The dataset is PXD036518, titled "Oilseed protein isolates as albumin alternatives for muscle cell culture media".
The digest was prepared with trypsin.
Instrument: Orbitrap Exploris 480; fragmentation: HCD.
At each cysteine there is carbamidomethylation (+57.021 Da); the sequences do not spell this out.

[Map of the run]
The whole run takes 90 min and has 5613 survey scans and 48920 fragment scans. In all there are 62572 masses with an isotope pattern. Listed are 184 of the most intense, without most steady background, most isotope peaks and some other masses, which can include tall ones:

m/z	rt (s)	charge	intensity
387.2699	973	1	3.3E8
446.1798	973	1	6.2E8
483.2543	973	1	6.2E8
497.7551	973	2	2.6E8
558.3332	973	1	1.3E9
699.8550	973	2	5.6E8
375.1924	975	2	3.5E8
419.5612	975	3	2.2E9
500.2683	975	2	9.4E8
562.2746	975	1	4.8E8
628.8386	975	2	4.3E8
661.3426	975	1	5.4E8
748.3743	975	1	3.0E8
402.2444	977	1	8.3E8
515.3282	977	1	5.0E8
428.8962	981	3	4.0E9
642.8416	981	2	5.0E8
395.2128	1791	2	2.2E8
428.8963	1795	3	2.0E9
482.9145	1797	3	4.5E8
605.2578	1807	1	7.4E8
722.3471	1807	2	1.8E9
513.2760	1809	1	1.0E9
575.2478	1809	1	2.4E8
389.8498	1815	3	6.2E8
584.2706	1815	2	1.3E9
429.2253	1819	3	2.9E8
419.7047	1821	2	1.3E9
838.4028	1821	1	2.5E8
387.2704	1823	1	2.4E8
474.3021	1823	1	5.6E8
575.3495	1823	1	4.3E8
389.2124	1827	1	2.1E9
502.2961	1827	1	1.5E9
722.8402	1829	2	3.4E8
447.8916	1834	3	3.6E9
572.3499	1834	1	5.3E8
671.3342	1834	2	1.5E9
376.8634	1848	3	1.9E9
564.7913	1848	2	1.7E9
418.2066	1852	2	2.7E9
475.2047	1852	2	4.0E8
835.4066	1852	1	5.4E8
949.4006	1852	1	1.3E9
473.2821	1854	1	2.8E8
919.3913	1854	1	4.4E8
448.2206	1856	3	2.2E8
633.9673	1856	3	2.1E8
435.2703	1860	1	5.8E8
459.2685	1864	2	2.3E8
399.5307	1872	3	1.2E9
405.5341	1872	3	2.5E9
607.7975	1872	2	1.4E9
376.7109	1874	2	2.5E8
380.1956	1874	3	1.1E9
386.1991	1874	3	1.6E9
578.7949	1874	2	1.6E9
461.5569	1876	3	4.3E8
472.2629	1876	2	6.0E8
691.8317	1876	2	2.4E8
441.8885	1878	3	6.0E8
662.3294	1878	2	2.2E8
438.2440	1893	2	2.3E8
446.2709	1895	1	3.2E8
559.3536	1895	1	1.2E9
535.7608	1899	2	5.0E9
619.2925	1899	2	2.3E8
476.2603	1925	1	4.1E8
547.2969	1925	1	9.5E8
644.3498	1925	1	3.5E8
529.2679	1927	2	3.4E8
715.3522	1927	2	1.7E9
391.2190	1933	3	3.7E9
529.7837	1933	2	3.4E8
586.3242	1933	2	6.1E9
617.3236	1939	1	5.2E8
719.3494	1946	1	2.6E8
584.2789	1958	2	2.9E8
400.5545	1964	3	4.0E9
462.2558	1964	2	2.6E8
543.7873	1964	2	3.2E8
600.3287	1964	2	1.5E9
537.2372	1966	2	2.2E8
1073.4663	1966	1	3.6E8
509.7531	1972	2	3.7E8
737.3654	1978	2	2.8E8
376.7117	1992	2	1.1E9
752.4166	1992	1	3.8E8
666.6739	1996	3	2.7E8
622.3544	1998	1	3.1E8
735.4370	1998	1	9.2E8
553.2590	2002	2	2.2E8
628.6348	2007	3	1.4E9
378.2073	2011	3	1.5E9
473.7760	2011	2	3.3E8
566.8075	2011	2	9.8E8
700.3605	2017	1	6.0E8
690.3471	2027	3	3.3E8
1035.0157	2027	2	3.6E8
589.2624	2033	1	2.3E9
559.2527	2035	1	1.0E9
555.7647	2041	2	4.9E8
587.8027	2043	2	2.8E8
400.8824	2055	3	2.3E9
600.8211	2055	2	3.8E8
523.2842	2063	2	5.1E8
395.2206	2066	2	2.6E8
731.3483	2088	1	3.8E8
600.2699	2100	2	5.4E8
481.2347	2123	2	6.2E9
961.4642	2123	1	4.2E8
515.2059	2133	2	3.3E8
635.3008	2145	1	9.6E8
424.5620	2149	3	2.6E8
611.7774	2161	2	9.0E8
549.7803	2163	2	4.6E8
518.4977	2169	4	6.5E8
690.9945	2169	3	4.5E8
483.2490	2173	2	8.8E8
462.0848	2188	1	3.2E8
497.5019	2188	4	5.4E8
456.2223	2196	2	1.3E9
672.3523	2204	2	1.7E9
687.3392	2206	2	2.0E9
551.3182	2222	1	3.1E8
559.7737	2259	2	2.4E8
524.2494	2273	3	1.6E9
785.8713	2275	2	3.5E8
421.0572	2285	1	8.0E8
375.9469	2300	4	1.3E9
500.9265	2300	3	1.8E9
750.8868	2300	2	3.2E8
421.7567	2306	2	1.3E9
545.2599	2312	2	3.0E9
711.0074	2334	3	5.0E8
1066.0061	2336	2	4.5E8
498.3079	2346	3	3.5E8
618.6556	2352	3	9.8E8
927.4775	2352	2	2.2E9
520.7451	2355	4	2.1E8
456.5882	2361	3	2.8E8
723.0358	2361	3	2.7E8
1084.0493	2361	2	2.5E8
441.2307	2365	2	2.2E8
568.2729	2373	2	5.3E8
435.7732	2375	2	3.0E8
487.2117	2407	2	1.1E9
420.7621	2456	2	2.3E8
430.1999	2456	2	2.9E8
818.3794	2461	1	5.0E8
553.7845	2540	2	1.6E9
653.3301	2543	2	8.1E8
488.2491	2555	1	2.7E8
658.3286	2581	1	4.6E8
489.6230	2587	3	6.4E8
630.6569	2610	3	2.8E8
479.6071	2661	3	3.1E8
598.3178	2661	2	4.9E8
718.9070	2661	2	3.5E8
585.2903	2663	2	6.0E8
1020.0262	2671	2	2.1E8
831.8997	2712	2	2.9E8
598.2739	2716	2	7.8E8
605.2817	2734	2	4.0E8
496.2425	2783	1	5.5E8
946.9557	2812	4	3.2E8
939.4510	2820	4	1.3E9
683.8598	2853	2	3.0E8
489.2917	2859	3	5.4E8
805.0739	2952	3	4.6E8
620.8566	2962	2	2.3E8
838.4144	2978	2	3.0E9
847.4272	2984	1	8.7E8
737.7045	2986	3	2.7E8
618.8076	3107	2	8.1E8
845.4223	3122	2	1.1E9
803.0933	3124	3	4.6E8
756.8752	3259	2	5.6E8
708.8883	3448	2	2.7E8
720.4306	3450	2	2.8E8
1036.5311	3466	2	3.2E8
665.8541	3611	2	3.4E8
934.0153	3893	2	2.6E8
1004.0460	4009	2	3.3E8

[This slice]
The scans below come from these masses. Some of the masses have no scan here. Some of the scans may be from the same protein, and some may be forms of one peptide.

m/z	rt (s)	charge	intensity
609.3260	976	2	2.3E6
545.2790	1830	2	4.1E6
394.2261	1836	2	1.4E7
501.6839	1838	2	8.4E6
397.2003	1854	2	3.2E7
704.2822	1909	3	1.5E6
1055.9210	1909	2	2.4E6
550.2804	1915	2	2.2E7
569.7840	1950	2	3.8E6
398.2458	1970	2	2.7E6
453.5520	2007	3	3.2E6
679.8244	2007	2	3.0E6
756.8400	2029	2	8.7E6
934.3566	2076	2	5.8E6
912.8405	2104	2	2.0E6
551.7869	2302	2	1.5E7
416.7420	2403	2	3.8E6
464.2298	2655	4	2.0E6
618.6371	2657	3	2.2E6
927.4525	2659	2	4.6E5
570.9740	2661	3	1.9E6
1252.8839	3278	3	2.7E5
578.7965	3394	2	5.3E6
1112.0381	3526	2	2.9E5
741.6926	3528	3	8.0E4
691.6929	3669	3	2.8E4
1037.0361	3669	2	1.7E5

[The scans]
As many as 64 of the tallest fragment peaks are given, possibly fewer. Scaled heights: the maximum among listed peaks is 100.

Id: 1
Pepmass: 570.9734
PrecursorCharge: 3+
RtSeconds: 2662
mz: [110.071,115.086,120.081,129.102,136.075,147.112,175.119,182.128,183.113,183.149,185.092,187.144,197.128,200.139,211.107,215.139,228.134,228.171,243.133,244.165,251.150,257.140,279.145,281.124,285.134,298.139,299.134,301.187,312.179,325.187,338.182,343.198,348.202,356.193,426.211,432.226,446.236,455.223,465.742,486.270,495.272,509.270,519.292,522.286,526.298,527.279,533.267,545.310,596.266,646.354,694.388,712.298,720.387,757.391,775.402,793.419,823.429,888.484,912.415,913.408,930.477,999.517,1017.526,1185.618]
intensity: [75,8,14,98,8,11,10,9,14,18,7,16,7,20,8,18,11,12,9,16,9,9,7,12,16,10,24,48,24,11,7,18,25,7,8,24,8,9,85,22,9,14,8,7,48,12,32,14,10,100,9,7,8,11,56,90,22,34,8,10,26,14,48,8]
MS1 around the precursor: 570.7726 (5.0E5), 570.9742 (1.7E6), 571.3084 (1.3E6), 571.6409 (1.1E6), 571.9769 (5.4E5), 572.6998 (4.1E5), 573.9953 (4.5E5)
Best candidate: VKPSNPAELETLMGPK
How sure: 99%
Competing matches: nothing close
Source protein: Glycine cleavage system H protein (BnaC05g28570D, A0A078H4F2)
Fragment matches: 646.35 is y6, 129.10 is y1-H2O, 775.40 is y7, 1017.53 is y9, 301.19 is y3, 526.30 is b5, 888.48 is y8, 432.23 is y4, 299.13 is internal PSN, 312.18 is b6²⁺, 823.43 is b8, 244.17 is y2, 509.27 is y9²⁺, 545.31 is y5, 999.52 is y9-H2O, 228.17 is b2, 281.12 is internal PSN-H2O, 757.39 is y7-H2O, 147.11 is y1, 298.14 is internal PAE, 596.27 is internal PSNPAE, 694.39 is b7, 1185.62 is y11

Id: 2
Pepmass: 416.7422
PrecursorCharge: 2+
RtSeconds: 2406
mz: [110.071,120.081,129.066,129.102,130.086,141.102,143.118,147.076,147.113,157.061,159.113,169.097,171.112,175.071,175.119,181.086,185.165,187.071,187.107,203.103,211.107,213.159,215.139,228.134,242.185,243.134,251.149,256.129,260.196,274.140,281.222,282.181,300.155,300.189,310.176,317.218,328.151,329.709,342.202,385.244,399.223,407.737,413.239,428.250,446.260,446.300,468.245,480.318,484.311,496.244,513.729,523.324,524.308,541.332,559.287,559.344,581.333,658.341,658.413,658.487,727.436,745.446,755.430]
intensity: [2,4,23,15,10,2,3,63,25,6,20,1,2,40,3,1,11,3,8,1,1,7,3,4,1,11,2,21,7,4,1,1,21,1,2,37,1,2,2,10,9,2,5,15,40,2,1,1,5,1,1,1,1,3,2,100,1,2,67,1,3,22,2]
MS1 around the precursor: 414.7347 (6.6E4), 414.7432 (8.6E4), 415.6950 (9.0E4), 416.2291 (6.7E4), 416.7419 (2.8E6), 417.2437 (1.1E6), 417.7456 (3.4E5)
Best candidate: SSVLEGLK
How sure: 99%
Competing matches: nothing close
Source protein: Glycine cleavage system H protein (BnaC05g28570D, A0A078H4F2)
Fragment matches: 559.34 is y5, 658.41 is y6, 147.08 is a2, 446.26 is y4, 175.07 is b2, 317.22 is y3, 147.11 is y1, 745.45 is y7, 256.13 is b3-H2O, 300.16 is internal LEG, 159.11 is internal SV-CO, 428.25 is y4-H2O, 129.10 is y1-H2O, 243.13 is internal LE, 185.17 is internal VL-CO, 130.09 is y1-NH3, 399.22 is internal VLEG, 187.11 is internal SV, 260.20 is y2, 213.16 is internal VL, 157.06 is b2-H2O, 413.24 is internal LEGL, 274.14 is b3, 727.44 is y7-H2O, 215.14 is internal LE-CO, 187.07 is internal EG, 143.12 is internal GL-CO, 541.33 is y5-H2O, 329.71 is y6²⁺, 407.74 is parent-H2O²⁺, 171.11 is internal GL, 342.20 is internal VLE, 169.10 is internal SV-H2O, 242.19 is y2-H2O, 300.19 is y3-NH3

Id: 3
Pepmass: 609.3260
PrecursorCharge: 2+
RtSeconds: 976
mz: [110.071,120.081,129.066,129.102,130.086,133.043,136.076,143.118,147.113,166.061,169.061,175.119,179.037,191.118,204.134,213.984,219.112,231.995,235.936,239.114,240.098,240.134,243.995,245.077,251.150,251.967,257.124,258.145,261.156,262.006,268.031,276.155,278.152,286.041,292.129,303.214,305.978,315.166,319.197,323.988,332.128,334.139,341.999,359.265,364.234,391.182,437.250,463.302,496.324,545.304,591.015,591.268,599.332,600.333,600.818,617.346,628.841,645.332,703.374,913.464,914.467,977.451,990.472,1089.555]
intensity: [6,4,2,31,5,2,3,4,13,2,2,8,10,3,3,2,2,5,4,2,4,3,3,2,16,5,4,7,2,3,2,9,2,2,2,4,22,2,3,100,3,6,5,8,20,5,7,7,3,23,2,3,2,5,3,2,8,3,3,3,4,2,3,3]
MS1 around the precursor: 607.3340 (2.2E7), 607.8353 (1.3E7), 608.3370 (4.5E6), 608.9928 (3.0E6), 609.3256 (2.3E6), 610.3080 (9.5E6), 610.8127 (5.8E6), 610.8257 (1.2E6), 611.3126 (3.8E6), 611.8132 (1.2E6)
Best candidate: KGETVVQGGTGGK
How sure: 90%
Competing matches: nothing close
Source protein: BnaA03g18930D protein (BnaA03g18930D, A0A078F7I8)
Fragment matches: 129.10 is y1-H2O, 147.11 is y1, 130.09 is y1-NH3, 204.13 is y2, 1089.56 is y12, 600.82 is parent-NH3²⁺, 703.37 is y8, 315.17 is b3, 261.16 is y3

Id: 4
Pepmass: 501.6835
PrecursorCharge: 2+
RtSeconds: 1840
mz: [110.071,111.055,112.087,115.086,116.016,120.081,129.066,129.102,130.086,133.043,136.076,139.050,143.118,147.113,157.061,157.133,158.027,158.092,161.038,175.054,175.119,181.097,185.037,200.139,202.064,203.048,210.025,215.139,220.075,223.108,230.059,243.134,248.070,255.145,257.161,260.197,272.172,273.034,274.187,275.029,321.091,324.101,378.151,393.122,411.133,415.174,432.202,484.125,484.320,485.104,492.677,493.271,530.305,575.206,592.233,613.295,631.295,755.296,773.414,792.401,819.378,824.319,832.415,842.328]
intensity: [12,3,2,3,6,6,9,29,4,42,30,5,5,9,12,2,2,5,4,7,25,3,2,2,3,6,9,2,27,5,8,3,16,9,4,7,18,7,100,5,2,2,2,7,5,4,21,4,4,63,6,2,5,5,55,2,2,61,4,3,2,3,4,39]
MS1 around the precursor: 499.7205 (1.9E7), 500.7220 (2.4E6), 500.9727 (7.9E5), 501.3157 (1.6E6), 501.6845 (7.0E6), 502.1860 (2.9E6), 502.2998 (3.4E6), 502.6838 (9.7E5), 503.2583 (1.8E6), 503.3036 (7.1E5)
Best candidate: CSYCCPR
How sure: 99%
Competing matches: nothing close
Source protein: hypothetical protein (DARMORV10_C04P02590.1, A0A816JMP9)
Fragment matches: 755.30 is y5, 592.23 is y4, 133.04 is a1, 842.33 is y6, 136.08 is immonium Y, 220.08 is a2, 175.12 is y1, 432.20 is y3, 272.17 is y2, 248.07 is b2, 255.15 is y2-NH3, 230.06 is b2-H2O, 393.12 is b3-H2O, 492.68 is parent-H2O²⁺, 158.09 is y1-NH3, 411.13 is b3, 575.21 is y4-NH3, 415.17 is y3-NH3, 824.32 is y6-H2O, 324.10 is internal YC, 378.15 is y5²⁺, 112.09 is immonium R-NH3

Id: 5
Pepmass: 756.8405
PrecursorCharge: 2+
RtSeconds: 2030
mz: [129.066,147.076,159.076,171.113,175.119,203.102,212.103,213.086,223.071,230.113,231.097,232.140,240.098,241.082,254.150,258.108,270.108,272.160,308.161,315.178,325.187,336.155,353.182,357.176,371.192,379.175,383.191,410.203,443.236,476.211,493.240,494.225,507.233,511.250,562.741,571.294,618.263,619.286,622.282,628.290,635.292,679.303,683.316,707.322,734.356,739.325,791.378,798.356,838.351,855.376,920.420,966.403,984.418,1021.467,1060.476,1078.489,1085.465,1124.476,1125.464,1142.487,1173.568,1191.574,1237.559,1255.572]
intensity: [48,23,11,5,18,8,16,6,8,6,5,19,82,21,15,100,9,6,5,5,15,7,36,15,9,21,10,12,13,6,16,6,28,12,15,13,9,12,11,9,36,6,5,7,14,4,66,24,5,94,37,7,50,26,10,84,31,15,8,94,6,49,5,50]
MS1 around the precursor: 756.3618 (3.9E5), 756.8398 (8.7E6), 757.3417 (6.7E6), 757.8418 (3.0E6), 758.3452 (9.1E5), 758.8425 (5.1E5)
Best candidate: EQLGTEGYQQM[Oxidation]GR
How sure: 99%
Competing matches: nothing close
Source protein: BnaA03g18930D protein (BnaA03g18930D, A0A078F7I8)
Fragment matches: 258.11 is b2, 855.38 is y7, 1142.49 is y10, 1078.49 is y10-CH4SO, 240.10 is b2-H2O, 791.38 is y7-CH4SO, 1255.57 is y11, 984.42 is y8, 1191.57 is y11-CH4SO, 920.42 is y8-CH4SO, 635.29 is y5, 353.18 is b3-H2O, 1085.47 is y9, 507.23 is y4, 1021.47 is y9-CH4SO, 798.36 is y6, 241.08 is b2-NH3, 379.18 is y3, 232.14 is y2, 175.12 is y1, 562.74 is y10-H2O²⁺, 254.15 is internal LGT-H2O, 1124.48 is y10-H2O, 734.36 is y6-CH4SO, 571.29 is y5-CH4SO, 443.24 is y4-CH4SO, 619.29 is y11-H2O²⁺, 410.20 is b4-H2O, 511.25 is b5-H2O, 159.08 is internal GT, 628.29 is y11²⁺, 371.19 is b3, 618.26 is y5-NH3, 203.10 is internal TE-CO, 1125.46 is y10-NH3, 966.40 is y8-H2O, 272.16 is internal LGT, 230.11 is a2, 213.09 is internal TE-H2O, 1237.56 is y11-H2O, 683.32 is y12-H2O²⁺, 171.11 is internal LG, 838.35 is y7-NH3, 315.18 is y3-CH4SO, 231.10 is internal TE

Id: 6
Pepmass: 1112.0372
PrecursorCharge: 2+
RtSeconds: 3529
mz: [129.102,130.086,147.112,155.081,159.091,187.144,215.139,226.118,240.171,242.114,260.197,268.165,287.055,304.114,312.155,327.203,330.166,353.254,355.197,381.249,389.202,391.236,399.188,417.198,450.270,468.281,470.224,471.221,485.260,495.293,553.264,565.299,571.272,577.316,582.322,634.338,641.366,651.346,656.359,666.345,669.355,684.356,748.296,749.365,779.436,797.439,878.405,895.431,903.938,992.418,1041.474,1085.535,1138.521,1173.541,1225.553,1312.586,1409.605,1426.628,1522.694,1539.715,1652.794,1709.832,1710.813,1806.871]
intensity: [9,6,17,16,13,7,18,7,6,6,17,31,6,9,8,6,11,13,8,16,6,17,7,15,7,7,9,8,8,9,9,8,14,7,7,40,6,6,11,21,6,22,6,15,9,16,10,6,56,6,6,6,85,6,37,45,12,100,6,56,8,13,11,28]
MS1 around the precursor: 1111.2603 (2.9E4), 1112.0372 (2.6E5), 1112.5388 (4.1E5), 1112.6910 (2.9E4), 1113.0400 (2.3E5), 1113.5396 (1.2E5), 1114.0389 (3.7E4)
Best candidate: LTDSPGLINSSPYEDGWMIK
How sure: 99%
Competing matches: nothing close
Source protein: Glycine cleavage system H protein (BnaC05g28570D, A0A078H4F2)
Fragment matches: 1426.63 is y12, 1138.52 is y9, 1539.72 is y13, 903.94 is y16²⁺, 1312.59 is y11, 634.34 is y5, 1225.55 is y10, 268.17 is internal PGL, 1806.87 is y16, 684.36 is b7, 666.35 is b7-H2O, 215.14 is b2, 260.20 is y2, 391.24 is y3, 147.11 is y1, 381.25 is internal PGLI, 155.08 is internal PG, 797.44 is b8, 417.20 is b4, 749.37 is y6, 571.27 is b6, 159.09 is immonium W, 1709.83 is y15, 1409.61 is y12-NH3, 330.17 is b3, 656.36 is a7, 878.41 is y7, 495.29 is internal PGLIN, 129.10 is y1-H2O, 779.44 is b8-H2O, 304.11 is internal TDS, 553.26 is b6-H2O, 355.20 is internal SPGL, 312.16 is b3-H2O, 1652.79 is y14, 187.14 is a2, 582.32 is internal PGLINS, 577.32 is y4, 399.19 is b4-H2O, 389.20 is a4, 895.43 is y16-NH3²⁺, 1041.47 is y8, 130.09 is y1-NH3, 242.11 is internal SPG, 748.30 is internal PYEDGW, 1522.69 is y13-NH3

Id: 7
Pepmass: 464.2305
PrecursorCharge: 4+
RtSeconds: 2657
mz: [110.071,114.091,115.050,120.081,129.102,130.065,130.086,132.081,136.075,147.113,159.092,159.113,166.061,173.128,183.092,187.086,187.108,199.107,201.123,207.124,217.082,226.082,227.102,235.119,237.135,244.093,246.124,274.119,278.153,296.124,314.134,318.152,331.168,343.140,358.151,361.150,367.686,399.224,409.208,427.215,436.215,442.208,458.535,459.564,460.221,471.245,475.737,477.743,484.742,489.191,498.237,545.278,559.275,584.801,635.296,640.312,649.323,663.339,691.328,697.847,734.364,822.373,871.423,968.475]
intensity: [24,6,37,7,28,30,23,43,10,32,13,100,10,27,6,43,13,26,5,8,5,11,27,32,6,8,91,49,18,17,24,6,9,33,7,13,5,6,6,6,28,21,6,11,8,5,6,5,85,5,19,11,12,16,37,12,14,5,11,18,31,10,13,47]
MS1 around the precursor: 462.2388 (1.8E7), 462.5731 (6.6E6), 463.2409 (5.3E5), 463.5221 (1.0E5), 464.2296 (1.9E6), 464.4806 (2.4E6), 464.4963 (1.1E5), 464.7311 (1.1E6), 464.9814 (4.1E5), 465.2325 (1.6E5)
Best candidate: SWSVPESLPHVHGYMK
How sure: 99%
Competing matches: nothing close
Source protein: BnaA06g13760D protein (BnaA06g13760D, A0A078GSE8)
Fragment matches: 159.11 is internal SV-CO, 246.12 is a2, 484.74 is y8²⁺, 274.12 is b2, 968.48 is y8, 635.30 is y5, 343.14 is b3-H2O, 235.12 is internal PH, 147.11 is y1, 734.36 is y6, 436.22 is y7²⁺, 129.10 is y1-H2O, 173.13 is internal SL-CO, 227.10 is internal PE, 199.11 is internal PE-CO, 110.07 is immonium H, 314.13 is internal PES, 130.09 is y1-NH3, 442.21 is b4-H2O, 498.24 is y4, 278.15 is y2, 697.85 is y12²⁺, 296.12 is internal PES-H2O, 584.80 is y10²⁺, 649.32 is y11²⁺, 871.42 is y7, 159.09 is immonium W, 361.15 is b3, 187.11 is internal SV, 640.31 is y11-H2O²⁺, 691.33 is internal PHVHGY, 136.08 is immonium Y, 460.22 is b4, 207.12 is internal PH-CO, 358.15 is internal HGY, 427.22 is internal PESL, 237.14 is internal HV, 318.15 is y5²⁺, 367.69 is y6²⁺, 489.19 is internal HGYM, 471.25 is internal PHVH, 201.12 is internal SL, 217.08 is internal ES

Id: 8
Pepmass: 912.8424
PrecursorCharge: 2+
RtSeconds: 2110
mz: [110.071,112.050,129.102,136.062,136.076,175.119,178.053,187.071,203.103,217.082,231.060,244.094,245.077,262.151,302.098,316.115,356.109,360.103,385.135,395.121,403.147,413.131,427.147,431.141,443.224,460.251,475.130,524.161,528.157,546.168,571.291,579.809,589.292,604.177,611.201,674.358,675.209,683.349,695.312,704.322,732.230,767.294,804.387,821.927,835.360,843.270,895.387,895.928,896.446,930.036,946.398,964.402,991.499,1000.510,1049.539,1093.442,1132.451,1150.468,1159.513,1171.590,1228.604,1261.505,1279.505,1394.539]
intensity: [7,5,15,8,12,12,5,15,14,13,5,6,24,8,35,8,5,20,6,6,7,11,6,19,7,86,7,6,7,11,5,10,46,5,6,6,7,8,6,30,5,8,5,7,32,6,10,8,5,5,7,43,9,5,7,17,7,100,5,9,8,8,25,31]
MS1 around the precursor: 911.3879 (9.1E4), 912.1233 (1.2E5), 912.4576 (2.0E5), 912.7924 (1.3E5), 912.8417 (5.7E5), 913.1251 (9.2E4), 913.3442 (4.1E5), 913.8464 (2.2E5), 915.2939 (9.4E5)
Best candidate: ADDEDEGEEMDEPTSR
How sure: 99%
Competing matches: nothing close
Source protein: BnaA03g18930D protein (BnaA03g18930D, A0A078F7I8)
Fragment matches: 1150.47 is y10, 460.25 is y4, 589.29 is y5, 964.40 is y8, 302.10 is b3, 835.36 is y7, 1394.54 is y12, 704.32 is y6, 1279.51 is y11, 245.08 is internal DE, 360.10 is internal DDE, 431.14 is b4, 1093.44 is y9, 187.07 is b2, 217.08 is internal DE-CO, 175.12 is y1, 413.13 is b4-H2O, 546.17 is b5, 316.12 is internal EGE, 262.15 is y2, 1261.51 is y11-H2O, 528.16 is b5-H2O, 443.22 is y4-NH3, 946.40 is y8-H2O, 475.13 is internal DDED, 1132.45 is y10-H2O, 403.15 is a4, 675.21 is b6, 843.27 is b8-H2O, 732.23 is b7, 231.06 is internal DD

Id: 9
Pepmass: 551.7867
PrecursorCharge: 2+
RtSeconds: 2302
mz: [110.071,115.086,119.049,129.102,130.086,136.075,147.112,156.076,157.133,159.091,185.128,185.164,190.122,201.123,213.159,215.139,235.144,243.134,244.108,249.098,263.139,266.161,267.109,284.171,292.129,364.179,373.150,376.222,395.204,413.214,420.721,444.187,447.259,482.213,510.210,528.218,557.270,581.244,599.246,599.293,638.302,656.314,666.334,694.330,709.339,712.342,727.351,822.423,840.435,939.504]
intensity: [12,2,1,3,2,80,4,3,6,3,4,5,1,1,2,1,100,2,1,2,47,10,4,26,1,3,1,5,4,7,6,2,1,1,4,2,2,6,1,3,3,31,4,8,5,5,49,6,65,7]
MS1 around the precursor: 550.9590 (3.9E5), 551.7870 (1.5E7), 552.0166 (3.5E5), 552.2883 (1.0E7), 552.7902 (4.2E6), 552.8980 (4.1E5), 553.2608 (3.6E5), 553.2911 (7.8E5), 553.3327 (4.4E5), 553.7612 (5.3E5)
Best candidate: YVIAGWEHK
How sure: 99%
Competing matches: nothing close
Source protein: BnaA06g13760D protein (BnaA06g13760D, A0A078GSE8)
Fragment matches: 235.14 is a2, 136.08 is immonium Y, 840.44 is y7, 727.35 is y6, 263.14 is b2, 656.31 is y5, 284.17 is y2, 110.07 is immonium H, 266.16 is y2-H2O, 939.50 is y8, 413.21 is y3, 822.42 is y7-H2O, 420.72 is y7²⁺, 157.13 is internal IA-CO, 709.34 is y6-H2O, 376.22 is b3, 185.16 is internal VI-CO, 395.20 is y3-H2O, 185.13 is internal IA, 147.11 is y1, 267.11 is internal EH, 510.21 is internal GWEH, 599.29 is y4, 638.30 is y5-H2O, 364.18 is y6²⁺, 129.10 is y1-H2O, 159.09 is immonium W, 213.16 is internal VI, 249.10 is internal EH-H2O, 130.09 is y1-NH3, 444.19 is internal AGWE, 244.11 is internal GW, 373.15 is internal GWE, 447.26 is b4

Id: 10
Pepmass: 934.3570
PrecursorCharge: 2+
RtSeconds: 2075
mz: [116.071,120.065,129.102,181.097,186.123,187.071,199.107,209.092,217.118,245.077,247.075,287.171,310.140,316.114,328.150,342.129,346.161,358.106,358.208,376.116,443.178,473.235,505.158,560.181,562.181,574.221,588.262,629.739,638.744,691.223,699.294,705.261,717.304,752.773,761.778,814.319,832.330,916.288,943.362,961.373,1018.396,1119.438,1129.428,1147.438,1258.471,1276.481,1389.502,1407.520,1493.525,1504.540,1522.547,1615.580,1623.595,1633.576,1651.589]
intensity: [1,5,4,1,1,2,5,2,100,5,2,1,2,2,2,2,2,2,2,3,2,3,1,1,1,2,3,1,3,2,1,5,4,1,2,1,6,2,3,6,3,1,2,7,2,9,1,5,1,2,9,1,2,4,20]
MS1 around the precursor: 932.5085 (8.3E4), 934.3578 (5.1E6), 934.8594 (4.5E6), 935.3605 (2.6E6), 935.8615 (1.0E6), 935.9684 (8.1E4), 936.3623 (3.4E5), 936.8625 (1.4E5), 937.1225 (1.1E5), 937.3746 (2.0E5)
Best candidate: TGKADDEDEGEEMDEPT
How sure: 99%
Competing matches: nothing close
Source protein: BnaA03g18930D protein (BnaA03g18930D, A0A078F7I8)
Fragment matches: 217.12 is y2, 1651.59 is b15, 1522.55 is b14, 1276.48 is b12, 1147.44 is b11, 961.37 is b9, 832.33 is b8, 120.07 is y1, 1407.52 is b13, 199.11 is y2-H2O, 245.08 is internal DE, 1633.58 is b15-H2O, 717.30 is b7, 638.74 is b12²⁺, 588.26 is b6, 473.24 is b5, 943.36 is b9-H2O, 1018.40 is b10, 376.12 is internal EMD, 328.15 is y3-H2O, 1504.54 is b14-H2O, 1623.60 is a15, 574.22 is b11²⁺, 761.78 is b14²⁺, 358.21 is b4, 1258.47 is b12-H2O, 346.16 is y3, 187.07 is internal AD, 358.11 is internal EMD-H2O, 1129.43 is b11-H2O, 316.11 is internal EGE, 247.08 is internal MD, 443.18 is y4-H2O, 342.13 is internal DEP, 1389.50 is b13-H2O, 505.16 is internal EEMD, 287.17 is b3, 699.29 is b7-H2O, 814.32 is b8-H2O, 629.74 is b12-H2O²⁺, 186.12 is internal GK, 752.77 is b14-H2O²⁺, 1119.44 is a11

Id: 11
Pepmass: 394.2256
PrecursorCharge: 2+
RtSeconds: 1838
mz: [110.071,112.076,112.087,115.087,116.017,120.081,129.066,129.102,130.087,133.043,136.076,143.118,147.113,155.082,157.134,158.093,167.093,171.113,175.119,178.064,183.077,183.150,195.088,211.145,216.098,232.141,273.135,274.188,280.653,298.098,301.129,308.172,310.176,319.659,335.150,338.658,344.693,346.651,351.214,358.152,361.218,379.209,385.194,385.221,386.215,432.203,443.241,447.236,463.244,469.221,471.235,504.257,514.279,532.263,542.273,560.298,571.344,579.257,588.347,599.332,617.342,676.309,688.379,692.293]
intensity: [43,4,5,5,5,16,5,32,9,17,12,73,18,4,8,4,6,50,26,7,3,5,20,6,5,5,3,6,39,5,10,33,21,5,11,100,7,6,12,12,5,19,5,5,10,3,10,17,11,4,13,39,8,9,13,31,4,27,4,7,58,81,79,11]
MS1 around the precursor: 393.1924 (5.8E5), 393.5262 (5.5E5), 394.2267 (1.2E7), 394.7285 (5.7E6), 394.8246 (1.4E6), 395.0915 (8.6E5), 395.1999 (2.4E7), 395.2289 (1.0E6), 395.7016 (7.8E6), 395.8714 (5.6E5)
Best candidate: VALGHYK
How sure: 95%
Competing matches: nothing close
Source protein: BnaA06g13760D protein (BnaA06g13760D, A0A078GSE8)
Fragment matches: 688.38 is y6, 143.12 is a2, 617.34 is y5, 171.11 is b2, 110.07 is immonium H, 504.26 is y4, 308.17 is internal LGH, 129.10 is y1-H2O, 310.18 is y2, 379.21 is internal ALGH, 147.11 is y1, 447.24 is y3, 471.24 is internal LGHY, 358.15 is internal GHY, 136.08 is immonium Y, 130.09 is y1-NH3, 344.69 is y6²⁺, 385.22 is parent-H2O²⁺

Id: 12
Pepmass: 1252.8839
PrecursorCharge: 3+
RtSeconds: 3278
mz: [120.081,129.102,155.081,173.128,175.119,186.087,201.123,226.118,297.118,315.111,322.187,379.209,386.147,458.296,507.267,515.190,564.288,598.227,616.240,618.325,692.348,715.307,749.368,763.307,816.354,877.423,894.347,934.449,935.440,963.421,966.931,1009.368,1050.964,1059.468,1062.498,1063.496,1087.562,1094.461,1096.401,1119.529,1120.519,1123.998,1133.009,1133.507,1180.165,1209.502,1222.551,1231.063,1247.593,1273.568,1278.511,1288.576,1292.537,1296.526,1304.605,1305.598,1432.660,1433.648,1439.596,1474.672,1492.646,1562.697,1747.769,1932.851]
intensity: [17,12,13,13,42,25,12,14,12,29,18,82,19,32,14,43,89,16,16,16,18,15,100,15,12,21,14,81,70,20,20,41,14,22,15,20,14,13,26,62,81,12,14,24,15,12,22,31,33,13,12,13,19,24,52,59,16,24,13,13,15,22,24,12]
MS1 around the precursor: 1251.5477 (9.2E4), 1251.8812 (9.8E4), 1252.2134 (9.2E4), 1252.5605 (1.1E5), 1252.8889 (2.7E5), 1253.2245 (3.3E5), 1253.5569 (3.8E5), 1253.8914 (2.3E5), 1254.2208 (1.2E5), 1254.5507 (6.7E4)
Best candidate: unidentified
Seems to contain ions of: VTPGCAETFMDSPVFGQGQGQEQGQGQGQGQGQGFR/3 at m/z 1252.56, with 175.12 is y1, 201.12 is b2, 322.19 is y2, 379.21 is y3, 507.27 is y4, 564.29 is y5, 692.35 is y6, 715.31 is b7, 749.37 is y7, 816.35 is b8, 877.42 is y8, 934.45 is y9, 963.42 is b9, 1094.46 is b10, 1119.53 is y11, 1247.59 is y12, 1296.53 is b12, 1304.61 is y13, 1432.66 is y14, 1492.65 is b14

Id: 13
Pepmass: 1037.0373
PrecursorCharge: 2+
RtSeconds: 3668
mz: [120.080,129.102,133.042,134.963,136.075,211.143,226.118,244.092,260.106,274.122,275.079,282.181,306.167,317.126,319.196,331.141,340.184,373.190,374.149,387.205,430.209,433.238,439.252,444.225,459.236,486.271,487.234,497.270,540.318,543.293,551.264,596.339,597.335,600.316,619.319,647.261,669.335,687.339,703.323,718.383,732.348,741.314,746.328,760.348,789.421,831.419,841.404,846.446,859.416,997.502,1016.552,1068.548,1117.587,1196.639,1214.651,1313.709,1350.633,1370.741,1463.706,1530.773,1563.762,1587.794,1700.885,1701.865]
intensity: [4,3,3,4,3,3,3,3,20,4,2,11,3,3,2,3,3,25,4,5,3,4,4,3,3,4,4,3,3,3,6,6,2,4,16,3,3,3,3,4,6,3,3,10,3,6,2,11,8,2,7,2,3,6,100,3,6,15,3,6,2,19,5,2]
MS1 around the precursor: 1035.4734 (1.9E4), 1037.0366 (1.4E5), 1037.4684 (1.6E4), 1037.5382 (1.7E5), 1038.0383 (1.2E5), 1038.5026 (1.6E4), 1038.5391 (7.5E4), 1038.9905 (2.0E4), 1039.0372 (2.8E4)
Best candidate: VCLLGCGVPTGLGAVWNTAK
How sure: 99%
Competing matches: nothing close
Source protein: S-(hydroxymethyl)glutathione dehydrogenase (HID58_086217, A0ABQ7XPU7)
Fragment matches: 1214.65 is y12, 373.19 is b3, 260.11 is b2, 1587.79 is y16, 619.32 is y5, 1370.74 is y14, 846.45 is y8, 760.35 is b7, 859.42 is b8, 1016.55 is y10, 831.42 is a8, 1196.64 is y12-H2O, 732.35 is a7, 1530.77 is y15, 1700.89 is y17, 387.21 is internal CLL, 374.15 is internal GCGV, 274.12 is internal CL, 433.24 is y4, 486.27 is b4, 718.38 is y6, 1313.71 is y13, 444.23 is internal CLLG, 789.42 is y7, 497.27 is internal PTGLGA, 129.10 is y1-H2O, 703.32 is b6, 543.29 is b5, 317.13 is internal CGV, 331.14 is internal LGC, 133.04 is immonium C(cam), 841.40 is b8-H2O, 319.20 is y3, 275.08 is internal GCG

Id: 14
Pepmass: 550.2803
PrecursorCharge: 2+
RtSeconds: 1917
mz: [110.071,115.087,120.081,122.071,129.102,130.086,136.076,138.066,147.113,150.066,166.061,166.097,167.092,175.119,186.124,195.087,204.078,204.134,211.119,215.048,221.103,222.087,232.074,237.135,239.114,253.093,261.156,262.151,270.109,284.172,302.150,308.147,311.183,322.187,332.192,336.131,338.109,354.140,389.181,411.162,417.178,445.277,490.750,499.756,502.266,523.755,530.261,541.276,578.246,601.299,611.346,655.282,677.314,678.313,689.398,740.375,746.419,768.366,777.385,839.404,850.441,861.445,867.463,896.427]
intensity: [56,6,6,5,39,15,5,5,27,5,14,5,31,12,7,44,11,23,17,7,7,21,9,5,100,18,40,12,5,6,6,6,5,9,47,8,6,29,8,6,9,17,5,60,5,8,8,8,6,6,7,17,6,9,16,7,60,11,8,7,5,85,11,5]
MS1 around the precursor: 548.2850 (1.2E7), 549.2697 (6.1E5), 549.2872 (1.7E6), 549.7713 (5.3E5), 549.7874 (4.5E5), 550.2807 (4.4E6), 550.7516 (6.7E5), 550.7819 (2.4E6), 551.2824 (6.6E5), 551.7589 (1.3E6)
Best candidate: THDGPFIAGGK
How sure: 99%
Competing matches: nothing close
Source protein: BnaA06g13760D protein (BnaA06g13760D, A0A078GSE8)
Fragment matches: 239.11 is b2, 861.45 is y9, 499.76 is y10²⁺, 746.42 is y8, 110.07 is immonium H, 332.19 is y4, 261.16 is y3, 129.10 is y1-H2O, 354.14 is b3, 147.11 is y1, 204.13 is y2, 253.09 is internal HD, 655.28 is b6, 445.28 is y5, 211.12 is a2, 689.40 is y7, 130.09 is y1-NH3, 768.37 is b7, 417.18 is internal DGPF, 336.13 is b3-H2O, 541.28 is parent-H2O²⁺, 839.40 is b8, 186.12 is y2-H2O, 740.38 is a7, 221.10 is b2-H2O, 302.15 is internal GPF, 411.16 is b4, 120.08 is immonium F, 490.75 is y10-H2O²⁺, 270.11 is internal DGP, 896.43 is b9

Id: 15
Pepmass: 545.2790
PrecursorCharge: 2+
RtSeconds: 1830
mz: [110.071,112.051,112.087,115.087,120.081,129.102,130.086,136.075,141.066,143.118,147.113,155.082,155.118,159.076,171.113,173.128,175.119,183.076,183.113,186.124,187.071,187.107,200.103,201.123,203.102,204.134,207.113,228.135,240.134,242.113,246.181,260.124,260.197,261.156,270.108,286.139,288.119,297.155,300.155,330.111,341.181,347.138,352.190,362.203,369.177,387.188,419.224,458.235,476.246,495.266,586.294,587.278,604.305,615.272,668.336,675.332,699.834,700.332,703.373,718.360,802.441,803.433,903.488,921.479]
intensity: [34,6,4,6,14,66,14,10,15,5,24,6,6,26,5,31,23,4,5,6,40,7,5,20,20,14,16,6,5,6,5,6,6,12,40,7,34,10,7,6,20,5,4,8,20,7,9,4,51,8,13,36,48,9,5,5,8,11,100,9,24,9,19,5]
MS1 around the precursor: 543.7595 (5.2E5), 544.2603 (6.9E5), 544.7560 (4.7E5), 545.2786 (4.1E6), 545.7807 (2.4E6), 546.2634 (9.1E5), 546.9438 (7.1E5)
Against scan 3, the neutral mass is about 128.09 Da lighter. Shared peaks include that scan's y1, y2, y3 and y8. Shifted by that mass: that scan's b3 to 187.07 (b2 here).
Best candidate: GETVVQGGTGGK
How sure: 99%
Competing matches: nothing close
Source protein: BnaA03g18930D protein (BnaA03g18930D, A0A078F7I8)
Fragment matches: 703.37 is y8, 129.10 is y1-H2O, 476.25 is y6, 604.31 is y7, 187.07 is b2, 270.11 is b3-H2O, 587.28 is y7-NH3, 288.12 is b3, 173.13 is internal TV-CO, 159.08 is a2, 147.11 is y1, 802.44 is y9, 201.12 is internal TV, 369.18 is b4-H2O, 903.49 is y10, 204.13 is y2, 130.09 is y1-NH3, 586.29 is y7-H2O, 261.16 is y3, 419.22 is y5, 362.20 is y4, 187.11 is y2-NH3, 387.19 is b4, 228.14 is internal VQ, 186.12 is y2-H2O, 260.12 is a3, 183.11 is internal TV-H2O, 352.19 is y8²⁺, 458.24 is y6-H2O

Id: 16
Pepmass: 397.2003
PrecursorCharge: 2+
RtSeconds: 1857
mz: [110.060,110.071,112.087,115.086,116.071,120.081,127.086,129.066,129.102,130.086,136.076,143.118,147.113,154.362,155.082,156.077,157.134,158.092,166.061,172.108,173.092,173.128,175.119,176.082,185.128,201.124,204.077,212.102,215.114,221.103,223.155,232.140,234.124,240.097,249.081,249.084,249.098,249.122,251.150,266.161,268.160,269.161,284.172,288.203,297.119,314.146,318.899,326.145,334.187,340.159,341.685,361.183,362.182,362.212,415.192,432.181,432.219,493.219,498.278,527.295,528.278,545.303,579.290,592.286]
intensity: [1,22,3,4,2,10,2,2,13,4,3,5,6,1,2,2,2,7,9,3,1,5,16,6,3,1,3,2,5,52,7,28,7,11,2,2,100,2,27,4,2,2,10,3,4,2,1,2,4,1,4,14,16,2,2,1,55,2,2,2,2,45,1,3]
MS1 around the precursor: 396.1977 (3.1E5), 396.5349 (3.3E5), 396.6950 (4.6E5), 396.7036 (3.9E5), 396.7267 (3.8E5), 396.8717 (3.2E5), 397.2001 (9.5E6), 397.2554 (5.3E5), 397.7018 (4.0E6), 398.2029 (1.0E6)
Best candidate: [Gln->pyro-Glu]-QHLAEGR
How sure: 95%
Competing matches: nothing close
Source protein: BnaA03g18930D protein (BnaA03g18930D, A0A078F7I8) (or a close relative)
Fragment matches: 249.10 is b2, 432.22 is y4, 221.10 is a2, 545.30 is y5, 232.14 is y2, 251.15 is internal HL, 110.07 is immonium H, 175.12 is y1, 362.18 is b3, 361.18 is y3, 158.09 is y1-NH3, 223.16 is internal HL-CO, 215.11 is y2-NH3, 341.69 is y6²⁺, 334.19 is a3, 185.13 is internal LA, 112.09 is immonium R-NH3, 528.28 is y5-NH3, 415.19 is y4-NH3, 527.30 is y5-H2O, 157.13 is internal LA-CO

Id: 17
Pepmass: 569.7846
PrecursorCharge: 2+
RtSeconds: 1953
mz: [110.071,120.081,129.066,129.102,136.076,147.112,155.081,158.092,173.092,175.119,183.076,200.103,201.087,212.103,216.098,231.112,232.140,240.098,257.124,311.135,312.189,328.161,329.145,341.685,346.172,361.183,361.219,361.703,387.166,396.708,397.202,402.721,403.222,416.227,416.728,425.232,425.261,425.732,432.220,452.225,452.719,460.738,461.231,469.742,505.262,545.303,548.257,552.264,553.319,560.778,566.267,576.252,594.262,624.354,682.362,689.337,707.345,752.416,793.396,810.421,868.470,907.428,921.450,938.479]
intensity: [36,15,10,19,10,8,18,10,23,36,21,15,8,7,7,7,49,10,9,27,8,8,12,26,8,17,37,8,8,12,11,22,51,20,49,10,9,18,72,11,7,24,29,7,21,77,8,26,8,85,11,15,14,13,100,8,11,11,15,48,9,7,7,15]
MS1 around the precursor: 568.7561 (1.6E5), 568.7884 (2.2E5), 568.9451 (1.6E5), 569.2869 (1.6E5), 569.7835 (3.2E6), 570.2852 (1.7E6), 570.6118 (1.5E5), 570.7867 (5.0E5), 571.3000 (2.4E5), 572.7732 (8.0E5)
Relative to scan 16, the neutral mass is about 345.17 Da heavier. The peaks in common include scan 16's y1, y2, y3, y4, y5 and y6²⁺. Moved by the same mass: that scan's b2 to 594.26 (b5 here), b3 to 707.35 (b6 here).
Best candidate: EAQQHLAEGR
How sure: 99%
Competing matches: nothing close
Source protein: BnaA03g18930D protein (BnaA03g18930D, A0A078F7I8) (or a close relative)
Fragment matches: 682.36 is y6, 560.78 is parent-H2O²⁺, 545.30 is y5, 432.22 is y4, 232.14 is y2, 810.42 is y7, 110.07 is immonium H, 175.12 is y1, 461.23 is y8-NH3²⁺, 311.14 is b3-H2O, 341.69 is y6²⁺, 460.74 is y8-H2O²⁺, 173.09 is a2, 505.26 is y9²⁺, 183.08 is b2-H2O, 361.18 is y3, 576.25 is b5-H2O, 793.40 is y7-NH3, 938.48 is y8, 200.10 is internal AQ, 594.26 is b5, 396.71 is y7-H2O²⁺, 329.15 is b3, 566.27 is a5, 707.35 is b6, 397.20 is y7-NH3²⁺, 158.09 is y1-NH3, 257.12 is internal QQ, 328.16 is internal AQQ, 201.09 is b2, 689.34 is b6-H2O, 907.43 is b8, 921.45 is y8-NH3, 469.74 is y8²⁺

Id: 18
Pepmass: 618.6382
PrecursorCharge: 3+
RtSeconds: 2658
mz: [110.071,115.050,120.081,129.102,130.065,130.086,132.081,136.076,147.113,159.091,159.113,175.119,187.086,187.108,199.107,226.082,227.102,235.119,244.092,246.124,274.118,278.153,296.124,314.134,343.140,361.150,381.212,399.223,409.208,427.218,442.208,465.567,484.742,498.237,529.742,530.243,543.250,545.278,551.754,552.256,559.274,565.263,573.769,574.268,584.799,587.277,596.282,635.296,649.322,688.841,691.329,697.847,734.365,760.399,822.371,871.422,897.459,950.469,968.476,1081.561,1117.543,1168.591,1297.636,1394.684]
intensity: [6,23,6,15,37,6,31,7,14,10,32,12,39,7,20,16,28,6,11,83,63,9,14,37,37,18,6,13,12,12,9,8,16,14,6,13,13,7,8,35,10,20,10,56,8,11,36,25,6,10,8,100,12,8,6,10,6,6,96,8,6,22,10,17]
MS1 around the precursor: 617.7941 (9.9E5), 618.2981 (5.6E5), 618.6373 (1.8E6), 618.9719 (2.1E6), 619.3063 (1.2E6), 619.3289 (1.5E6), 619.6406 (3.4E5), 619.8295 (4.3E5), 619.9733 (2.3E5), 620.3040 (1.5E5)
The same neutral mass as scan 7, in a different charge state and at about the same time. Shared peaks include that scan's y5, y6, y7, y8, y8²⁺, y10²⁺, y11²⁺ and y12²⁺.
Best candidate: SWSVPESLPHVHGYMK
How sure: 99%
Competing matches: nothing close
Source protein: BnaA06g13760D protein (BnaA06g13760D, A0A078GSE8)
Fragment matches: 697.85 is y12²⁺, 968.48 is y8, 246.12 is a2, 274.12 is b2, 343.14 is b3-H2O, 314.13 is internal PES, 159.11 is internal SV-CO, 227.10 is internal PE, 635.30 is y5, 1168.59 is y10, 199.11 is internal PE-CO, 361.15 is b3, 1394.68 is y12, 484.74 is y8²⁺, 129.10 is y1-H2O, 296.12 is internal PES-H2O, 147.11 is y1, 498.24 is y4, 427.22 is internal PESL, 734.37 is y6, 1297.64 is y11, 159.09 is immonium W, 688.84 is y12-H2O²⁺, 871.42 is y7, 442.21 is b4-H2O, 278.15 is y2, 1081.56 is y9, 584.80 is y10²⁺, 691.33 is internal PHVHGY, 136.08 is immonium Y, 187.11 is internal SV, 110.07 is immonium H, 649.32 is y11²⁺, 130.09 is y1-NH3, 235.12 is internal PH

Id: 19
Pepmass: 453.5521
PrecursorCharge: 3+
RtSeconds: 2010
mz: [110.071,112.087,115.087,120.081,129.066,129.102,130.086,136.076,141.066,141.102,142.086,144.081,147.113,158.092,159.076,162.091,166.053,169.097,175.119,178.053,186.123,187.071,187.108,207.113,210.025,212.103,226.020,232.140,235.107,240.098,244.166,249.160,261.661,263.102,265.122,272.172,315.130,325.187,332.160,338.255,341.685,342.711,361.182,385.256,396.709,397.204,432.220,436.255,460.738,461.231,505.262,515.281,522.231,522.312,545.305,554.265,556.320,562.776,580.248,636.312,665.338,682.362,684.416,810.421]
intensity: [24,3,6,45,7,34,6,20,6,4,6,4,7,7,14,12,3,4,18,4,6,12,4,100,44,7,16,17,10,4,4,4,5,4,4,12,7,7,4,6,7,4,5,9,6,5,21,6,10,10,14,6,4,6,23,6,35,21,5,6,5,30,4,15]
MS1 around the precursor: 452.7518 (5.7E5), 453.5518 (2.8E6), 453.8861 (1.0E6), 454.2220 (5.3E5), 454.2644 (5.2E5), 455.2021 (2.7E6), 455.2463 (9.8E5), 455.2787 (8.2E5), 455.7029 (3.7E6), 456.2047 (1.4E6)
Compared with scan 16, this peptide measures about 565.25 Da heavier. Recurring here: that scan's y1, y2, y3, y4, y5 and y6²⁺.
Best candidate: SFDAQQHLAEGR
How sure: 99%
Competing matches: nothing close
Source protein: a variant or close relative of BnaA03g18930D protein (BnaA03g18930D, A0A078F7I8)
Fragment matches: 207.11 is a2, 120.08 is immonium F, 682.36 is y6, 110.07 is immonium H, 545.31 is y5, 432.22 is y4, 562.78 is y10²⁺, 175.12 is y1, 232.14 is y2, 810.42 is y7, 159.08 is internal DA-CO, 505.26 is y9²⁺, 187.07 is internal DA, 461.23 is y8-NH3²⁺, 235.11 is b2, 460.74 is y8-H2O²⁺, 315.13 is internal DAQ, 158.09 is y1-NH3, 341.69 is y6²⁺, 396.71 is y7-H2O²⁺, 554.27 is y10-NH3²⁺, 636.31 is y11²⁺, 665.34 is y6-NH3, 397.20 is y7-NH3²⁺, 361.18 is y3, 263.10 is internal FD, 112.09 is immonium R-NH3

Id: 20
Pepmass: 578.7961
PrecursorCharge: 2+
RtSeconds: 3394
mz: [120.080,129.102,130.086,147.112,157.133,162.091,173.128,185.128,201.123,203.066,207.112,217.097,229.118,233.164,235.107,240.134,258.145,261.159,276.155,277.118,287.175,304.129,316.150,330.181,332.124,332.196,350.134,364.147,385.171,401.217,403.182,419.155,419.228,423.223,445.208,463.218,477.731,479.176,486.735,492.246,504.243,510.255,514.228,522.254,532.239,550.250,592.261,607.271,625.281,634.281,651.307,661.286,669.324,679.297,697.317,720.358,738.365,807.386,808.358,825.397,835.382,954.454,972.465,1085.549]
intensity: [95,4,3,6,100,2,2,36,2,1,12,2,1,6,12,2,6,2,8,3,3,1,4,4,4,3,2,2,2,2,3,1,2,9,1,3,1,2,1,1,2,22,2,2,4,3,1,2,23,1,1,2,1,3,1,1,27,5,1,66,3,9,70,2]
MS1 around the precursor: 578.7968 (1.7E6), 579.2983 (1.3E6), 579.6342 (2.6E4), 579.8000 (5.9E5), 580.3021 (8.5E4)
Best candidate: ALFSLDSFEK
How sure: 99%
Competing matches: nothing close
Source protein: BnaA06g13760D protein (BnaA06g13760D, A0A078GSE8)
Fragment matches: 157.13 is a2, 120.08 is immonium F, 972.47 is y8, 825.40 is y7, 185.13 is b2, 738.37 is y6, 625.28 is y5, 510.26 is y4, 207.11 is internal FS-CO, 235.11 is internal FS, 954.45 is y8-H2O, 423.22 is y3, 276.16 is y2, 147.11 is y1, 258.15 is y2-H2O, 233.16 is internal LF-CO, 807.39 is y7-H2O, 316.15 is internal SLD, 129.10 is y1-H2O, 332.12 is internal DSF-H2O, 463.22 is internal FSLD, 332.20 is b3, 277.12 is internal FE, 403.18 is internal SLDS, 130.09 is y1-NH3, 173.13 is internal SL-CO, 201.12 is internal SL, 479.18 is internal DSFE, 607.27 is y5-H2O, 364.15 is internal SFE, 350.13 is internal DSF, 401.22 is b4-H2O, 1085.55 is y9, 217.10 is internal FS-H2O, 261.16 is internal LF, 419.23 is b4, 486.74 is y8²⁺, 492.25 is y4-H2O, 720.36 is y6-H2O, 477.73 is y8-H2O²⁺, 229.12 is internal LD, 203.07 is internal DS

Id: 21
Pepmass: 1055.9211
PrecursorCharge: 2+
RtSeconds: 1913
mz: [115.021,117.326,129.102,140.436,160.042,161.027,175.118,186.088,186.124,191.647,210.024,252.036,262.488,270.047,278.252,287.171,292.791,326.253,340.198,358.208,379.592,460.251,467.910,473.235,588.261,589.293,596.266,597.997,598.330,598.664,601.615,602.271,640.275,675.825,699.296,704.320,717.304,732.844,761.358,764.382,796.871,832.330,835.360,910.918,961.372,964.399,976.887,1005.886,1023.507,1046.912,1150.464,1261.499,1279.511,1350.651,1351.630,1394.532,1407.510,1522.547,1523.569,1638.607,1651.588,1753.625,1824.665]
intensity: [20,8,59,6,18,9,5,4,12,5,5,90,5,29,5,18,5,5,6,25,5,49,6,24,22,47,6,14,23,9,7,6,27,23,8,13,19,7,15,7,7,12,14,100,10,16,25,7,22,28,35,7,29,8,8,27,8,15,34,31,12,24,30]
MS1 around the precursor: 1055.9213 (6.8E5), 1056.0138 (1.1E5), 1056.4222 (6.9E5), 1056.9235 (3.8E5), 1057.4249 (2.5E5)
Compared with scan 10, this peptide measures about 243.13 Da heavier. Shared peaks include that scan's b5, b6, b7, b8, b9, b13, b14 and b15. Shifted by that mass: scan 10's y2 to 460.25 (y4 here), y3 to 589.29 (y5 here).
Best candidate: TGKADDEDEGEEMDEPTSR
How sure: 99%
Competing matches: nothing close
Source protein: BnaA03g18930D protein (BnaA03g18930D, A0A078F7I8)
Fragment matches: 460.25 is y4, 589.29 is y5, 1150.46 is y10, 1523.57 is y13, 1638.61 is y14, 1824.67 is y16, 1279.51 is y11, 1046.91 is parent-H2O²⁺, 1394.53 is y12, 358.21 is b4, 976.89 is y17²⁺, 1753.63 is y15, 473.24 is b5, 588.26 is b6, 717.30 is b7, 287.17 is b3, 964.40 is y8, 1522.55 is b14, 835.36 is y7, 704.32 is y6, 186.12 is internal GK, 832.33 is b8, 1651.59 is b15, 961.37 is b9, 1407.51 is b13, 699.30 is b7-H2O, 1261.50 is y11-H2O, 340.20 is b4-H2O, 175.12 is y1

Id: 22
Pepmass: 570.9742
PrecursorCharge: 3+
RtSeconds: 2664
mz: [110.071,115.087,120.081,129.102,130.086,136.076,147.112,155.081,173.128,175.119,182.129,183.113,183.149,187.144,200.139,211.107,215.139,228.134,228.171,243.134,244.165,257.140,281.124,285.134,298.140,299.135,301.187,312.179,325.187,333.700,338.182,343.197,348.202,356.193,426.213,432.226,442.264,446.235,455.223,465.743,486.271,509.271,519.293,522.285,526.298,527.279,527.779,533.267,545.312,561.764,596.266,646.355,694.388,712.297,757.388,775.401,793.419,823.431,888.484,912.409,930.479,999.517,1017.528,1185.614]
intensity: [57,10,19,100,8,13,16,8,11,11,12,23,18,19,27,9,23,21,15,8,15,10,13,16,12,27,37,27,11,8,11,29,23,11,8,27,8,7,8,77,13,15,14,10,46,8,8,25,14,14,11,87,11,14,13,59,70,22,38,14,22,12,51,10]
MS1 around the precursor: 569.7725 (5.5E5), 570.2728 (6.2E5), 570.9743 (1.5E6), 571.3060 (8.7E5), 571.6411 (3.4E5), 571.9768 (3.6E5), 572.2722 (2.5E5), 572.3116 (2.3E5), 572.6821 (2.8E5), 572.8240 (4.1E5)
Same precursor as scan 1 and at about the same time. The peaks in common include that scan's y4, y5, y6, y7, y8, y9, y9²⁺ and y11.
Best candidate: VKPSNPAELETLMGPK
How sure: 99%
Competing matches: nothing close
Source protein: Glycine cleavage system H protein (BnaC05g28570D, A0A078H4F2)
Fragment matches: 129.10 is y1-H2O, 646.36 is y6, 775.40 is y7, 1017.53 is y9, 526.30 is b5, 888.48 is y8, 301.19 is y3, 312.18 is b6²⁺, 432.23 is y4, 299.14 is internal PSN, 823.43 is b8, 147.11 is y1, 509.27 is y9²⁺, 228.17 is b2, 244.17 is y2, 545.31 is y5, 281.12 is internal PSN-H2O, 757.39 is y7-H2O, 999.52 is y9-H2O, 298.14 is internal PAE, 596.27 is internal PSNPAE, 694.39 is b7, 1185.61 is y11, 130.09 is y1-NH3

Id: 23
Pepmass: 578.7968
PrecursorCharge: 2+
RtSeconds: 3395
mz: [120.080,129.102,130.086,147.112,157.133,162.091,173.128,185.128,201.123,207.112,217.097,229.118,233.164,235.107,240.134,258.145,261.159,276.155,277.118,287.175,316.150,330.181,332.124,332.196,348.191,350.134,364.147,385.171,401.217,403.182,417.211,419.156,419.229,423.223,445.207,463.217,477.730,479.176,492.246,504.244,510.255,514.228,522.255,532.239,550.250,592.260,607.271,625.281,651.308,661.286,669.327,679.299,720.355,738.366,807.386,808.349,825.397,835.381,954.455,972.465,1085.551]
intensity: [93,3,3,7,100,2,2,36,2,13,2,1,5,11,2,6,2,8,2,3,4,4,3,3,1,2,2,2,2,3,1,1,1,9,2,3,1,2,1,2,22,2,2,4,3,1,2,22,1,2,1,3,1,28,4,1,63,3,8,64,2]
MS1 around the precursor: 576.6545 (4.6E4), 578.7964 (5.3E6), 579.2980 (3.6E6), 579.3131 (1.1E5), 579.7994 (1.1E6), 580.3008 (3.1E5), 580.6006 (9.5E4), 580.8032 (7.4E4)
Same precursor as scan 20 and at about the same time. Recurring here: that scan's y2, y3, y4, y5, y6, y7, y8 and y9.
Best candidate: ALFSLDSFEK
How sure: 99%
Competing matches: nothing close
Source protein: BnaA06g13760D protein (BnaA06g13760D, A0A078GSE8)
Fragment matches: 157.13 is a2, 120.08 is immonium F, 972.47 is y8, 825.40 is y7, 185.13 is b2, 738.37 is y6, 510.26 is y4, 625.28 is y5, 207.11 is internal FS-CO, 235.11 is internal FS, 423.22 is y3, 276.16 is y2, 954.46 is y8-H2O, 147.11 is y1, 258.15 is y2-H2O, 233.16 is internal LF-CO, 807.39 is y7-H2O, 316.15 is internal SLD, 330.18 is internal LFS-H2O, 129.10 is y1-H2O, 332.12 is internal DSF-H2O, 403.18 is internal SLDS, 130.09 is y1-NH3, 332.20 is b3, 463.22 is internal FSLD, 277.12 is internal FE, 201.12 is internal SL, 173.13 is internal SL-CO, 261.16 is internal LF, 479.18 is internal DSFE, 364.15 is internal SFE, 401.22 is b4-H2O, 607.27 is y5-H2O, 350.13 is internal DSF, 1085.55 is y9, 217.10 is internal FS-H2O, 720.36 is y6-H2O, 477.73 is y8-H2O²⁺, 419.23 is b4, 492.25 is y4-H2O, 348.19 is internal LFS, 229.12 is internal LD

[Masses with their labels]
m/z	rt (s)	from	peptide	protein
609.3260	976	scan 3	KGETVVQGGTGGK	BnaA03g18930D protein (A0A078F7I8)
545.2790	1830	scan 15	GETVVQGGTGGK	BnaA03g18930D protein (A0A078F7I8)
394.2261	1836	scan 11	VALGHYK	BnaA06g13760D protein (A0A078GSE8)
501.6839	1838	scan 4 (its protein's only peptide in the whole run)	CSYCCPR	hypothetical protein (A0A816JMP9) (rests on one peptide)
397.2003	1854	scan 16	[Gln->pyro-Glu]-QHLAEGR	BnaA03g18930D protein (A0A078F7I8) (or a close relative)
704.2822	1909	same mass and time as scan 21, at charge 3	TGKADDEDEGEEMDEPTSR	BnaA03g18930D protein (A0A078F7I8)
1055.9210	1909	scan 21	TGKADDEDEGEEMDEPTSR	BnaA03g18930D protein (A0A078F7I8)
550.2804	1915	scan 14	THDGPFIAGGK	BnaA06g13760D protein (A0A078GSE8)
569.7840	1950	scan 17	EAQQHLAEGR	BnaA03g18930D protein (A0A078F7I8) (or a close relative)
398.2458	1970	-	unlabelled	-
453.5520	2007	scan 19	SFDAQQHLAEGR	a variant or close relative of BnaA03g18930D protein (A0A078F7I8)
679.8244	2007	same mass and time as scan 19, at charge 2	SFDAQQHLAEGR	a variant or close relative of BnaA03g18930D protein (A0A078F7I8)
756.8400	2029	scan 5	EQLGTEGYQQM[Oxidation]GR	BnaA03g18930D protein (A0A078F7I8)
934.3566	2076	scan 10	TGKADDEDEGEEMDEPT	BnaA03g18930D protein (A0A078F7I8)
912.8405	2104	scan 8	ADDEDEGEEMDEPTSR	BnaA03g18930D protein (A0A078F7I8)
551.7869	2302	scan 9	YVIAGWEHK	BnaA06g13760D protein (A0A078GSE8)
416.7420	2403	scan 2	SSVLEGLK	Glycine cleavage system H protein (A0A078H4F2)
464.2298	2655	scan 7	SWSVPESLPHVHGYMK	BnaA06g13760D protein (A0A078GSE8)
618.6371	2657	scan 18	SWSVPESLPHVHGYMK	BnaA06g13760D protein (A0A078GSE8)
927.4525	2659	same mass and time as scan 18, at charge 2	SWSVPESLPHVHGYMK	BnaA06g13760D protein (A0A078GSE8)
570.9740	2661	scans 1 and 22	VKPSNPAELETLMGPK	Glycine cleavage system H protein (A0A078H4F2)
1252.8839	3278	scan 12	unlabelled	-
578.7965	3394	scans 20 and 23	ALFSLDSFEK	BnaA06g13760D protein (A0A078GSE8)
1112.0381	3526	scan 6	LTDSPGLINSSPYEDGWMIK	Glycine cleavage system H protein (A0A078H4F2)
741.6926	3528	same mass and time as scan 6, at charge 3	LTDSPGLINSSPYEDGWMIK	Glycine cleavage system H protein (A0A078H4F2)
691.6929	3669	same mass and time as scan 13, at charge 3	VCLLGCGVPTGLGAVWNTAK	S-(hydroxymethyl)glutathione dehydrogenase (A0ABQ7XPU7)
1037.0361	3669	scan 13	VCLLGCGVPTGLGAVWNTAK	S-(hydroxymethyl)glutathione dehydrogenase (A0ABQ7XPU7)

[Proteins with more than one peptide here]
- Scans 1, 2, 6 and 22: 3 peptides of Glycine cleavage system H protein (BnaC05g28570D, A0A078H4F2). These scans cover residues 36-43 and 118-153 of its 166 residues.
- Scans 3, 5, 8, 10, 15, 16, 17, 19 and 21: 9 peptides of BnaA03g18930D protein (BnaA03g18930D, A0A078F7I8) or of its close relatives.
- Scans 7, 9, 11, 14, 18, 20 and 23: 5 peptides of BnaA06g13760D protein (BnaA06g13760D, A0A078GSE8). These scans cover residues 136-146, 163-195 and 202-210 of its 213 residues.